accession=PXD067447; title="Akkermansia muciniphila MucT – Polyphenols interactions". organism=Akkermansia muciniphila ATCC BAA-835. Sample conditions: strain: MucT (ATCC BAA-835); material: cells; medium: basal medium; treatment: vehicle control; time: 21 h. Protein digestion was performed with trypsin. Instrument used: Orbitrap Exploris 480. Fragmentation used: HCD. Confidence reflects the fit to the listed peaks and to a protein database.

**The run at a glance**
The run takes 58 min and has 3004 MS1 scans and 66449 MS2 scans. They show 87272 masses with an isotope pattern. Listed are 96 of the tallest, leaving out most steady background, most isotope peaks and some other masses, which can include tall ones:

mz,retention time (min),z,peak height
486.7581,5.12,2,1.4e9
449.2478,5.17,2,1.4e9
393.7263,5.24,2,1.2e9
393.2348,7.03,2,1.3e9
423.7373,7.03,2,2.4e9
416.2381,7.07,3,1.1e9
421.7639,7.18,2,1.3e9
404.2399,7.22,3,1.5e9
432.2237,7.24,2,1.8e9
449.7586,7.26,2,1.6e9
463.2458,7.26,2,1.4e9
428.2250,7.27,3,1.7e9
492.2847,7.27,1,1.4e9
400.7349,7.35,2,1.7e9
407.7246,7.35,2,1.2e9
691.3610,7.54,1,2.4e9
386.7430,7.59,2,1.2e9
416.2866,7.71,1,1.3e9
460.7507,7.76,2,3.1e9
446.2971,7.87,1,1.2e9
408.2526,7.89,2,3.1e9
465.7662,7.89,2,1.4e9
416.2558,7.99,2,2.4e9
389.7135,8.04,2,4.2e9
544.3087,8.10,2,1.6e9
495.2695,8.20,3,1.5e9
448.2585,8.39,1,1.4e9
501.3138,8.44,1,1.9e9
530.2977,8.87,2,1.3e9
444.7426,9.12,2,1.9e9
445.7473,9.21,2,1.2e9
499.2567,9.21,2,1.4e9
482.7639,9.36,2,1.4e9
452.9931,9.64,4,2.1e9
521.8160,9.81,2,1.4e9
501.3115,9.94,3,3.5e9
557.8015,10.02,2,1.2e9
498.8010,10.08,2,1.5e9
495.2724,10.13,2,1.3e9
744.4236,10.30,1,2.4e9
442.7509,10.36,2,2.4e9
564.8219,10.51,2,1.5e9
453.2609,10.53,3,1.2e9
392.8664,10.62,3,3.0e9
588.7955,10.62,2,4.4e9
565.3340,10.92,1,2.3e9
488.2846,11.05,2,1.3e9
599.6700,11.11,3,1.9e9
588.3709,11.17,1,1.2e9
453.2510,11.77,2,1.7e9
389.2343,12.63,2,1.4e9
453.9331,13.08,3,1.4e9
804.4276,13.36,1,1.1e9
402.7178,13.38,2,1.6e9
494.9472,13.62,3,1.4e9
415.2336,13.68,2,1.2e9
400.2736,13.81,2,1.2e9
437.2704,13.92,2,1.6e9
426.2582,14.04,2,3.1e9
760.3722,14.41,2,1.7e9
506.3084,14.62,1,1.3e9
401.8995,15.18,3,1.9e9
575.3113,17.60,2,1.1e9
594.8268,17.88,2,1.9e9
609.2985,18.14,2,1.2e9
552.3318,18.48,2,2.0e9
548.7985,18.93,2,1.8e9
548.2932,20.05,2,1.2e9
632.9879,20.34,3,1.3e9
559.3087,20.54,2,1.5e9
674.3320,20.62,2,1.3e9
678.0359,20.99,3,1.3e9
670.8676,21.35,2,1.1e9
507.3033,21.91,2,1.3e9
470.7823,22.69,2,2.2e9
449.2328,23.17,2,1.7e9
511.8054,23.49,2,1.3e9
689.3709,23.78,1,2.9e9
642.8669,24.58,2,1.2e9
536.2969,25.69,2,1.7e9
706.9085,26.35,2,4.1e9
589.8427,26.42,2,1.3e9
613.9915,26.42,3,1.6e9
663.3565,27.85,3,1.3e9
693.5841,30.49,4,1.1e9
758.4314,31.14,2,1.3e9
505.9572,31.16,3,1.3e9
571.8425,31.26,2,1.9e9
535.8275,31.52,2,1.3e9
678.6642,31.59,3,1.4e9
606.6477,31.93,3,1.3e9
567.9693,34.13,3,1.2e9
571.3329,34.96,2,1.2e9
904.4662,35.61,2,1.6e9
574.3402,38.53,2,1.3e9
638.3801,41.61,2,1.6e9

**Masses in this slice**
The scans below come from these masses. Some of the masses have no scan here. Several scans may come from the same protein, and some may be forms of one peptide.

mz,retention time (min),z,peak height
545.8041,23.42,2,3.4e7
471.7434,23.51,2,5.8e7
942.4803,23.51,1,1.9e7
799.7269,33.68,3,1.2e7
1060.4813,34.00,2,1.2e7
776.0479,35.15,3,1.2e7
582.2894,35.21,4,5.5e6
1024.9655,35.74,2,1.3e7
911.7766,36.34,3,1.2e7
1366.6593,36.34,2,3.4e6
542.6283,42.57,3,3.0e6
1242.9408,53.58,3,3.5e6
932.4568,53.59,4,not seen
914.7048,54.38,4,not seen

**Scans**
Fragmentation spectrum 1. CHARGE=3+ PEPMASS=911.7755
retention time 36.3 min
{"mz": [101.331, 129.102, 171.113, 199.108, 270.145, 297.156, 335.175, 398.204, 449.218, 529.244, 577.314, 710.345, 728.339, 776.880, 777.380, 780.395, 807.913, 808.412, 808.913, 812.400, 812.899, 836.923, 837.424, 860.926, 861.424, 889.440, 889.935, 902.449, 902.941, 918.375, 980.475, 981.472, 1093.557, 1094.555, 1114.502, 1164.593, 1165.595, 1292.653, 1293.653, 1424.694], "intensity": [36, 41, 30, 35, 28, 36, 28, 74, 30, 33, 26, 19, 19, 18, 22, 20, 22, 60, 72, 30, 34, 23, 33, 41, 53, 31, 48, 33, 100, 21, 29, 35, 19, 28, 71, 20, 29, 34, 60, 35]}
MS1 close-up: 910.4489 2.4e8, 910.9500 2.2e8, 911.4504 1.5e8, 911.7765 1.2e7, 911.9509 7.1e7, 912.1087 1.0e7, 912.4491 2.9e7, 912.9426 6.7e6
Annotation:
- 918.375: y7
- 1114.502: y9 +PV
Call: LAEELKNISFGTPSMPVYCNYEAR at M+1
Confidence: 0.55
Alternative assignments: none
Source protein: Malonyl CoA-acyl carrier protein transacylase (Amuc_1507, B2UL55), if the peptide is right

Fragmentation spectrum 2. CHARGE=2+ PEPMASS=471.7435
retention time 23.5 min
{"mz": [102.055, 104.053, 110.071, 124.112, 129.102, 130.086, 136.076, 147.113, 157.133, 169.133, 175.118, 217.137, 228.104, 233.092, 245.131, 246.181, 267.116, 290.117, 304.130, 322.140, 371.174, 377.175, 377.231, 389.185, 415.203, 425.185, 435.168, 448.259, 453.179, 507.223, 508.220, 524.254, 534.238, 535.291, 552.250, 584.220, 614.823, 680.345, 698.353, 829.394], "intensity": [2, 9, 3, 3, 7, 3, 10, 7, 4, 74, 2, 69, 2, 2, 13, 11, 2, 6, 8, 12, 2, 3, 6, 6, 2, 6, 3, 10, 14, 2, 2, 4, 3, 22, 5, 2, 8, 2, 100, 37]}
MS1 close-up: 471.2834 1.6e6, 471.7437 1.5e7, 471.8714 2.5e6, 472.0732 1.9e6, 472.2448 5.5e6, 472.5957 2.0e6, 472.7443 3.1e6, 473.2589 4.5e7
Annotation:
- 147.113: y1 +K
- 246.181: y2 +V
- 448.259: y4 +AM
- 535.291: y5 +S
- 698.353: y6 +Y
- 829.394: y7 +M
- 415.203: y7^2
- 245.131: b2 +LM
- 129.102: y1-H2O
- 130.086: y1-NH3
- 680.345: y6-H2O
- 217.137: a2
- 290.117: int(SAM)
- 304.130: int(YSA-H2O)
- 322.140: int(YSA)
- 389.185: int(SAMV)
- 453.179: int(MYSA)
- 104.053: imm(M)
- 136.076: imm(Y)
Call: LMYSAMVK
Confidence: 0.99
Alternative assignments: none
Source protein: Malonyl CoA-acyl carrier protein transacylase (Amuc_1507, B2UL55)

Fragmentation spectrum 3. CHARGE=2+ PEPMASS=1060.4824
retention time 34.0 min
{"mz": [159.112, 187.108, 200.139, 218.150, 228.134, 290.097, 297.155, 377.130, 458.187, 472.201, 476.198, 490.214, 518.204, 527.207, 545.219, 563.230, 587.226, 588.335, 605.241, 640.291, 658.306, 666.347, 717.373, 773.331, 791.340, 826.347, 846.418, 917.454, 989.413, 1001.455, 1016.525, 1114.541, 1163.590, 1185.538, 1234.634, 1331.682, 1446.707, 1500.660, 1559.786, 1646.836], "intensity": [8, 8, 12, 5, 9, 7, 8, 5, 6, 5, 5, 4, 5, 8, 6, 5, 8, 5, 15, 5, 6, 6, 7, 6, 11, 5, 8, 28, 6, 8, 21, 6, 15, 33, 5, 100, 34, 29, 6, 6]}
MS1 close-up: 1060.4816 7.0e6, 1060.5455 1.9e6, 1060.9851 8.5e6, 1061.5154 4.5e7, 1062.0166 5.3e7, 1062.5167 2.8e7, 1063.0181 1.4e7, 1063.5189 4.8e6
Annotation:
- 826.347: y6
- 989.413: y7 +Y
- 1185.538: y9 +PV
- 1500.660: y12 +PSM
- 228.134: b2 +NI
- 297.155: b3-H2O
- 200.139: a2
Call: NISFGTPSMPVYC[Propionamide]NYEAR
Confidence: 0.35
Alternative assignments: none
Source protein: Malonyl CoA-acyl carrier protein transacylase (Amuc_1507, B2UL55), if the peptide is right

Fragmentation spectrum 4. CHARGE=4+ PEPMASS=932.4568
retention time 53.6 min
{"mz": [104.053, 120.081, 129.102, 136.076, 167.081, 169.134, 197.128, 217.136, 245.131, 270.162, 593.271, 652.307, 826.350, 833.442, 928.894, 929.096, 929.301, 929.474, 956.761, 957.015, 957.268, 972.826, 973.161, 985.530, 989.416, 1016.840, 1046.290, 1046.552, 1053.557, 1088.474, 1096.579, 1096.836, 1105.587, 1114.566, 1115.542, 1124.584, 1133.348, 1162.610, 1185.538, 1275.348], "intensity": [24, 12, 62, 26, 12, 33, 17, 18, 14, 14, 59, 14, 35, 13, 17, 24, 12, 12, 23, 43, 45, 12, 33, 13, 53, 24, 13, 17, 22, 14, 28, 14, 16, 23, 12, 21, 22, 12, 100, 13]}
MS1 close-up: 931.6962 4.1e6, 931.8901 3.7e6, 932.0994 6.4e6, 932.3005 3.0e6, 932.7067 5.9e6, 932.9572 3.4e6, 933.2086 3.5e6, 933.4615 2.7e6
Annotation:
- 652.307: y5
- 826.350: y6 +C[Propionamide]
- 989.416: y7 +Y
- 1088.474: y8 +V
- 1185.538: y9 +P
- 593.271: y9^2
- 245.131: b2 +LM
- 1162.610: b21^2
- 217.136: a2
- 169.134: int(PV-CO)
- 197.128: int(PV)
- 104.053: imm(M)
- 120.081: imm(F)
- 136.076: imm(Y)
Call: LMYSAMVKLAEELKNISFGTPSMPVYC[Propionamide]NYEAR
Confidence: 0.40
Alternative assignments: none
Source protein: Malonyl CoA-acyl carrier protein transacylase (Amuc_1507, B2UL55), if the peptide is right

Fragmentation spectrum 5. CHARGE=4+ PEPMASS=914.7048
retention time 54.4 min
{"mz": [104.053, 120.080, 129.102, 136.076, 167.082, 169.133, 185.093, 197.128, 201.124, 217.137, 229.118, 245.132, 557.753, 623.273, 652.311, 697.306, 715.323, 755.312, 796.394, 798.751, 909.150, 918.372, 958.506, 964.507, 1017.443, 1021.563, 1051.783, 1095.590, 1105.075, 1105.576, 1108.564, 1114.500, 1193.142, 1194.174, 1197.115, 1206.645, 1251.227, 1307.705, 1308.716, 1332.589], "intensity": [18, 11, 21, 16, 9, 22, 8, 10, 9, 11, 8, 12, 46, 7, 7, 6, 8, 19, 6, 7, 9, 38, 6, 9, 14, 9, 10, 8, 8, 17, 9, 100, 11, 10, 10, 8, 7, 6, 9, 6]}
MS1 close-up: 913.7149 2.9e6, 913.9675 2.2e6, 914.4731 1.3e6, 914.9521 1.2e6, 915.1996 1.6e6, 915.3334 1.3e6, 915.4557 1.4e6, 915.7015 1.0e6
Annotation:
- 652.311: y5
- 755.312: y6 +C
- 918.372: y7 +Y
- 1017.443: y8 +V
- 1114.500: y9 +P
- 557.753: y9^2
- 623.273: y10^2 +M
- 1332.589: y11 +S
- 715.323: y12^2 +P
- 245.132: b2 +LM
- 697.306: b6
- 1105.075: b20-H2O^2
- 1105.576: b20-NH3^2
- 1197.115: b22-H2O^2
- 217.137: a2
- 167.082: int(PS-H2O)
- 169.133: int(PV-CO)
- 185.093: int(PS)
- 197.128: int(PV)
- 201.124: int(IS)
- 104.053: imm(M)
- 120.080: imm(F)
- 136.076: imm(Y)
Call: LMYSAMVKLAEELKNISFGTPSMPVYCNYEAR
Confidence: 0.90
Alternative assignments: none
Source protein: Malonyl CoA-acyl carrier protein transacylase (Amuc_1507, B2UL55)

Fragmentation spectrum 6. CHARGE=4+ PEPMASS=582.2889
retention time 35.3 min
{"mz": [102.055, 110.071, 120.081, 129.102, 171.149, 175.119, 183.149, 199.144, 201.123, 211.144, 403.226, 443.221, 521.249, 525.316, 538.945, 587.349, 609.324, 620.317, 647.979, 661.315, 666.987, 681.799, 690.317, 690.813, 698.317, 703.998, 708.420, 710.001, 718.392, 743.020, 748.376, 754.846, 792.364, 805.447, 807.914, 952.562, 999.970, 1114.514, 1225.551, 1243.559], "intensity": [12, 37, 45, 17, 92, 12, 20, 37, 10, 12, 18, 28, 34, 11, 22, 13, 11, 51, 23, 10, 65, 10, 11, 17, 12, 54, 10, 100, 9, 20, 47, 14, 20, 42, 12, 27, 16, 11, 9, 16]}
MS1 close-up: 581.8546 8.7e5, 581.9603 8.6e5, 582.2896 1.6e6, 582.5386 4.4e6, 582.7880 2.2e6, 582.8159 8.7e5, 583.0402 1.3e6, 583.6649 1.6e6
Annotation:
- 175.119: y1 +R
- 521.249: y5
- 620.317: y6 +V
- 748.376: y7 +Q
- 443.221: y8^2 +H
- 807.914: y14^2
- 538.945: y14^3
- 647.979: y17^3 +PDD
- 999.970: y18^2 +G
- 666.987: y18^3
- 710.001: y19^3 +E
- 743.020: y20^3 +V
- 199.144: b2 +VV
- 171.149: a2
- 102.055: imm(E)
- 110.071: imm(H)
Call: VVEGPDDIRSMLEHQVCGSVR
Confidence: 0.99
Alternative assignments: none
Source protein: Malonyl CoA-acyl carrier protein transacylase (Amuc_1507, B2UL55)

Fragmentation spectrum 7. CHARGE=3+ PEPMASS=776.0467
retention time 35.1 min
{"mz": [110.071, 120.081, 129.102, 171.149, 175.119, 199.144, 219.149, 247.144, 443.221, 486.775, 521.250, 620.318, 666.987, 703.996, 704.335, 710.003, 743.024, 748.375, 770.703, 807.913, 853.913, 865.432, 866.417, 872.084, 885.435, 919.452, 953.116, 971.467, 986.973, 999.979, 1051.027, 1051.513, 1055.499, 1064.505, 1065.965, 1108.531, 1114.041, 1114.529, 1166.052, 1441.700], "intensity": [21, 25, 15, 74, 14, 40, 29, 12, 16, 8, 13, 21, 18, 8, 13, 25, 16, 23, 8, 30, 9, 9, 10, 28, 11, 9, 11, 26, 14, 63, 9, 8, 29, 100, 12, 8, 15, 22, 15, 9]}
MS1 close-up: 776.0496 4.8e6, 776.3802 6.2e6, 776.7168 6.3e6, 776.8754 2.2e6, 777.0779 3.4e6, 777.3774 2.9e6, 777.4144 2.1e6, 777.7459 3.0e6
The same neutral mass as scan 6, at another charge and at about the same time. Recurring here: scan 6's y6, y7, y8^2, y14^2, y18^2, y18^3, y19^3 and y20^3.
Annotation:
- 175.119: y1 +R
- 521.250: y5
- 620.318: y6 +V
- 748.375: y7 +Q
- 885.435: y8 +H
- 443.221: y8^2
- 807.913: y14^2
- 865.432: y15^2 +D
- 971.467: y17^2 +PD
- 999.979: y18^2 +G
- 666.987: y18^3
- 1064.505: y19^2 +E
- 710.003: y19^3
- 1114.041: y20^2 +V
- 743.024: y20^3
- 199.144: b2 +VV
- 1441.700: b13
- 853.913: b15^2 +HQ
- 1055.499: y19-H2O^2
- 1051.513: b10-NH3
- 171.149: a2
- 110.071: imm(H)
Call: VVEGPDDIRSMLEHQVCGSVR
Confidence: 0.99
Alternative assignments: none
Source protein: Malonyl CoA-acyl carrier protein transacylase (Amuc_1507, B2UL55)

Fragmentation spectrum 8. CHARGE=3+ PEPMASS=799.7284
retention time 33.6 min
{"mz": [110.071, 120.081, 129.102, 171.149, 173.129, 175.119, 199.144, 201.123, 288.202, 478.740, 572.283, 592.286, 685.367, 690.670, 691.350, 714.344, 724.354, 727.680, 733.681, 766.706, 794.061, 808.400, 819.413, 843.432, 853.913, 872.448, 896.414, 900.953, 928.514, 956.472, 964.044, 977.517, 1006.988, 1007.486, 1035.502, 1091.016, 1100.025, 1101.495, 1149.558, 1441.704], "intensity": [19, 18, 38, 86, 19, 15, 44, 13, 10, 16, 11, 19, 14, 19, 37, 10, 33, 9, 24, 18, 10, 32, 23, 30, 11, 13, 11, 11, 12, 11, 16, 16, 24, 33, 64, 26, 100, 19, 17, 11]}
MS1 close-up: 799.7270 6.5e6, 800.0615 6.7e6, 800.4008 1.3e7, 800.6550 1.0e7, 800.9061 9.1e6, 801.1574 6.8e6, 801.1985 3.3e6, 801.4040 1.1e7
Compared with scan 6, this peptide measures about 71.04 Da heavier. Shared peaks include scan 6's b2 and y1. Shifted by that mass, divided by the ion's charge: that scan's y5 to 592.286, y6 to 691.350, y7 to 819.413, y8^2 to 478.740, y14^2 to 843.432.
Annotation:
- 175.119: y1 +R
- 592.286: y5
- 691.350: y6 +V
- 819.413: y7 +Q
- 956.472: y8 +H
- 478.740: y8^2
- 843.432: y14^2
- 900.953: y15^2 +D
- 1006.988: y17^2 +PD
- 1035.502: y18^2 +G
- 690.670: y18^3
- 1100.025: y19^2 +E
- 733.681: y19^3
- 1149.558: y20^2 +V
- 766.706: y20^3
- 199.144: b2 +VV
- 1441.704: b13
- 853.913: b15^2 +HQ
- 1091.016: y19-H2O^2
- 171.149: a2
- 794.061: parent-NH3^3
- 110.071: imm(H)
- 1007.486: y17^2+i
Call: VVEGPDDIRSMLEHQVC[Propionamide]GSVR
Confidence: 0.70
Alternative assignments: none
Source protein: Malonyl CoA-acyl carrier protein transacylase (Amuc_1507, B2UL55), if the peptide is right

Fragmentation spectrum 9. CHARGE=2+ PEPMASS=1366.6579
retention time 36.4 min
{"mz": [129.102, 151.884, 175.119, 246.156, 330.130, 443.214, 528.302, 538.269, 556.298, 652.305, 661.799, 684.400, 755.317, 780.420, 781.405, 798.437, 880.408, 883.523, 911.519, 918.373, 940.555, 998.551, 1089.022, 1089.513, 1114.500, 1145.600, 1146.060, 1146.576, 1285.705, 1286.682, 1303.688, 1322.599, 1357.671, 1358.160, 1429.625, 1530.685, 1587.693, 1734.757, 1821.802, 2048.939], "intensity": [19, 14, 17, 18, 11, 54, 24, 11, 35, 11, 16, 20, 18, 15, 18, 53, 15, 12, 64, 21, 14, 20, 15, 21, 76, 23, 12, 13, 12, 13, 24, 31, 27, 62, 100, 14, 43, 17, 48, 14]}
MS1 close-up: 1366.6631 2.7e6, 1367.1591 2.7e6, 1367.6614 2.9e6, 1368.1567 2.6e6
Relative to scan 5, this peptide measures about 923.49 Da lighter. Shared peaks include scan 5's y5, y6, y7 and y9.
Annotation:
- 175.119: y1 +R
- 246.156: y2 +A
- 538.269: y4 +YE
- 652.305: y5 +N
- 755.317: y6 +C
- 918.373: y7 +Y
- 1114.500: y9 +PV
- 1429.625: y12 +PSM
- 1530.685: y13 +T
- 1587.693: y14 +G
- 1734.757: y15 +F
- 1821.802: y16 +S
- 2048.939: y18 +NI
- 1089.022: y19^2 +K
- 443.214: b4
- 556.298: b5 +L
- 684.400: b6 +K
- 798.437: b7 +N
- 911.519: b8 +I
- 998.551: b9 +S
- 1303.688: b12 +FGT
- 780.420: b7-H2O
- 781.405: b7-NH3
- 1286.682: b12-NH3
- 1089.513: b20-NH3^2
- 528.302: a5
- 883.523: a8
- 1357.671: parent-H2O^2
- 1358.160: parent-NH3^2
- 330.130: int(AEE)
Call: LAEELKNISFGTPSMPVYCNYEAR
Confidence: 0.99
Alternative assignments: none
Source protein: Malonyl CoA-acyl carrier protein transacylase (Amuc_1507, B2UL55)

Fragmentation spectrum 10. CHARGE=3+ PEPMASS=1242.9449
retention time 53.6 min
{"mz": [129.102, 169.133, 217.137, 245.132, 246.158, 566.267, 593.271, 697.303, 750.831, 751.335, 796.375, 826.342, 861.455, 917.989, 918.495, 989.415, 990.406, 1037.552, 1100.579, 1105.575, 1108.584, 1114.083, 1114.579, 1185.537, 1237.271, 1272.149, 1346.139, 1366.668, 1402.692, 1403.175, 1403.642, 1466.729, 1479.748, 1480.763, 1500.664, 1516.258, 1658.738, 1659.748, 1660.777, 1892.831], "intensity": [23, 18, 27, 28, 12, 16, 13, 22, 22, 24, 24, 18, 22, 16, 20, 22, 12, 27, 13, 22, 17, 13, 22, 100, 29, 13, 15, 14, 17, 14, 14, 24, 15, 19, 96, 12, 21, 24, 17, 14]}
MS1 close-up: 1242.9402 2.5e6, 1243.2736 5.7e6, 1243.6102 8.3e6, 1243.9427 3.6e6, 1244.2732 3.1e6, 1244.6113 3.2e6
Compared with scan 5, this peptide measures about 71.02 Da heavier. Shared peaks include that scan's b2 and b6. Moved by the same mass, divided by the ion's charge: that scan's y6 to 826.342, y7 to 989.415, y9 to 1185.537, y9^2 to 593.271, y12^2 to 750.831.
Annotation:
- 246.158: y2 +AR
- 826.342: y6
- 989.415: y7 +Y
- 1185.537: y9 +PV
- 593.271: y9^2
- 1500.664: y12 +PSM
- 750.831: y12^2
- 1658.738: y14 +GT
- 1892.831: y16 +SF
- 245.132: b2 +LM
- 566.267: b5 +YSA
- 697.303: b6 +M
- 796.375: b7 +V
- 1037.552: b9 +KL
- 1108.584: b10 +A
- 1366.668: b12 +EE
- 1479.748: b13 +L
- 861.455: b15^2 +KN
- 917.989: b16^2 +I
- 1114.083: b20^2
- 1105.575: b20-NH3^2
- 217.137: a2
- 1237.271: parent-NH3^3
- 751.335: y12^2+i
- 918.495: b16^2+i
- 1114.579: b20^2+i
- 1480.763: b13+i
- 1659.748: y14+i
Call: LMYSAMVKLAEELKNISFGTPSMPVYC[Propionamide]NYEAR
Confidence: 0.70
Alternative assignments: none
Source protein: Malonyl CoA-acyl carrier protein transacylase (Amuc_1507, B2UL55), if the peptide is right

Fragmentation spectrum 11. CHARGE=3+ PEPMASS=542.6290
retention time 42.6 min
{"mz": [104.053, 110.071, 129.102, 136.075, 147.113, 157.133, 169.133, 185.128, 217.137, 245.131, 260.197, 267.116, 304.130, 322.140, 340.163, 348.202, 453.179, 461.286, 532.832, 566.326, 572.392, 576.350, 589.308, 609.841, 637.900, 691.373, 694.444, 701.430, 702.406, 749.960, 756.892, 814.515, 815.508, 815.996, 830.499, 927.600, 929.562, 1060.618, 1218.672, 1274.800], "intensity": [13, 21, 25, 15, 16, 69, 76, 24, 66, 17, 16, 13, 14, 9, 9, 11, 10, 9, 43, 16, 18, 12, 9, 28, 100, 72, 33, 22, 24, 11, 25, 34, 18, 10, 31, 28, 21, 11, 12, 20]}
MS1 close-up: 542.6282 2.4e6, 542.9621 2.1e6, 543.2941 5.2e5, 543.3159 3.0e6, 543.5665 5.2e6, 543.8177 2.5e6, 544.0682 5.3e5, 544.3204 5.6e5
Relative to scan 2, this peptide measures about 683.39 Da heavier. Shared peaks include scan 2's b2 and y1. Moved by the same mass, divided by the ion's charge: that scan's y2 to 929.562 (y8 here), y5 to 1218.672 (y11 here), y7^2 to 756.892 (y13^2 here).
Annotation:
- 147.113: y1 +K
- 260.197: y2 +L
- 702.406: y6
- 830.499: y7 +K
- 929.562: y8 +V
- 1060.618: y9 +M
- 566.326: y10^2 +A
- 1218.672: y11 +S
- 609.841: y11^2
- 691.373: y12^2 +Y
- 756.892: y13^2 +M
- 245.131: b2 +LM
- 129.102: y1-H2O
- 217.137: a2
- 304.130: int(YSA-H2O)
- 322.140: int(YSA)
- 453.179: int(MYSA)
- 104.053: imm(M)
- 136.075: imm(Y)
Call: LMYSAMVKLAEELK
Confidence: 0.99
Alternative assignments: none
Source protein: Malonyl CoA-acyl carrier protein transacylase (Amuc_1507, B2UL55)
Further peaks fit a co-eluting peptide: ALSDGPNQIPLHLLEGVLKR [z=4] - b2 185.128, y6 701.430, y7 814.515, y8 927.600, y11 1274.800

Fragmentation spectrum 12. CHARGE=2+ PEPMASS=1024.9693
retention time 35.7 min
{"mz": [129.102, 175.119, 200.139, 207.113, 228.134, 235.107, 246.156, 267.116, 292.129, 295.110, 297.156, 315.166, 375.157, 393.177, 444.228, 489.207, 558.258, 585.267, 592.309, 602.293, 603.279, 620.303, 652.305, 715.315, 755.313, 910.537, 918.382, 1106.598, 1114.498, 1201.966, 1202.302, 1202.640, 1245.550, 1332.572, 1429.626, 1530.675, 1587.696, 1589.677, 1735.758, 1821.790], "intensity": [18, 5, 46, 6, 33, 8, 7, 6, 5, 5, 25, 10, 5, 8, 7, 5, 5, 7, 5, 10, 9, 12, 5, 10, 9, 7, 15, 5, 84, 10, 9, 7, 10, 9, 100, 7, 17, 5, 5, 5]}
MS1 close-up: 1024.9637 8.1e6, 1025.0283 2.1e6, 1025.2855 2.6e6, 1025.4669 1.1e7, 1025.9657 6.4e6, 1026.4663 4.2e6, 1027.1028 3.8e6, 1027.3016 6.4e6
Against scan 9, this peptide measures about 683.38 Da lighter. Shared peaks include that scan's y5, y6, y7, y9, y12, y13, y14 and y16. Shifted by that mass: scan 9's b8 to 228.134 (b2 here), b9 to 315.166 (b3 here), b12 to 620.303 (b6 here).
Annotation:
- 175.119: y1 +R
- 246.156: y2 +A
- 652.305: y5 +NYE
- 755.313: y6 +C
- 918.382: y7 +Y
- 1114.498: y9 +PV
- 1245.550: y10 +M
- 1332.572: y11 +S
- 1429.626: y12 +P
- 715.315: y12^2
- 1530.675: y13 +T
- 1587.696: y14 +G
- 1821.790: y16 +SF
- 228.134: b2 +NI
- 315.166: b3 +S
- 620.303: b6 +FGT
- 297.156: b3-H2O
- 444.228: b4-H2O
- 602.293: b6-H2O
- 603.279: b6-NH3
- 200.139: a2
- 592.309: a6
- 207.113: int(SF-CO)
- 235.107: int(SF)
- 292.129: int(SFG)
- 393.177: int(SFGT)
Call: NISFGTPSMPVYCNYEAR
Confidence: 0.99
Alternative assignments: none
Source protein: Malonyl CoA-acyl carrier protein transacylase (Amuc_1507, B2UL55)

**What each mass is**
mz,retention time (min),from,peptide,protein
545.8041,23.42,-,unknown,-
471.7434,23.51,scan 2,LMYSAMVK,Malonyl CoA-acyl carrier protein transacylase (B2UL55)
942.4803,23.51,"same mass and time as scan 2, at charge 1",LMYSAMVK,Malonyl CoA-acyl carrier protein transacylase (B2UL55)
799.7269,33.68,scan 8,VVEGPDDIRSMLEHQVC[Propionamide]GSVR (uncertain),"Malonyl CoA-acyl carrier protein transacylase (B2UL55), if the peptide is right"
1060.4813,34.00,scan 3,NISFGTPSMPVYC[Propionamide]NYEAR (only a guess),"Malonyl CoA-acyl carrier protein transacylase (B2UL55), if the peptide is right"
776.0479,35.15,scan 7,VVEGPDDIRSMLEHQVCGSVR,Malonyl CoA-acyl carrier protein transacylase (B2UL55)
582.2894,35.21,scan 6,VVEGPDDIRSMLEHQVCGSVR,Malonyl CoA-acyl carrier protein transacylase (B2UL55)
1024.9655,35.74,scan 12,NISFGTPSMPVYCNYEAR,Malonyl CoA-acyl carrier protein transacylase (B2UL55)
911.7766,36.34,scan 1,LAEELKNISFGTPSMPVYCNYEAR at M+1 (uncertain),"Malonyl CoA-acyl carrier protein transacylase (B2UL55), if the peptide is right"
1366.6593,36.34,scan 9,LAEELKNISFGTPSMPVYCNYEAR,Malonyl CoA-acyl carrier protein transacylase (B2UL55)
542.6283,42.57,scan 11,LMYSAMVKLAEELK,Malonyl CoA-acyl carrier protein transacylase (B2UL55)
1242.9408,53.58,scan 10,LMYSAMVKLAEELKNISFGTPSMPVYC[Propionamide]NYEAR (uncertain),"Malonyl CoA-acyl carrier protein transacylase (B2UL55), if the peptide is right"
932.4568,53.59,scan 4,LMYSAMVKLAEELKNISFGTPSMPVYC[Propionamide]NYEAR (only a guess),"Malonyl CoA-acyl carrier protein transacylase (B2UL55), if the peptide is right"
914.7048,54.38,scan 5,LMYSAMVKLAEELKNISFGTPSMPVYCNYEAR,Malonyl CoA-acyl carrier protein transacylase (B2UL55)

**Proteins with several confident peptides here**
- Scans 2, 5, 6, 7, 9, 11 and 12: 6 peptides of Malonyl CoA-acyl carrier protein transacylase (Amuc_1507, B2UL55). These scans cover residues 200-252 of its 308 residues. Scans 1, 3, 4, 8 and 10 may belong here too.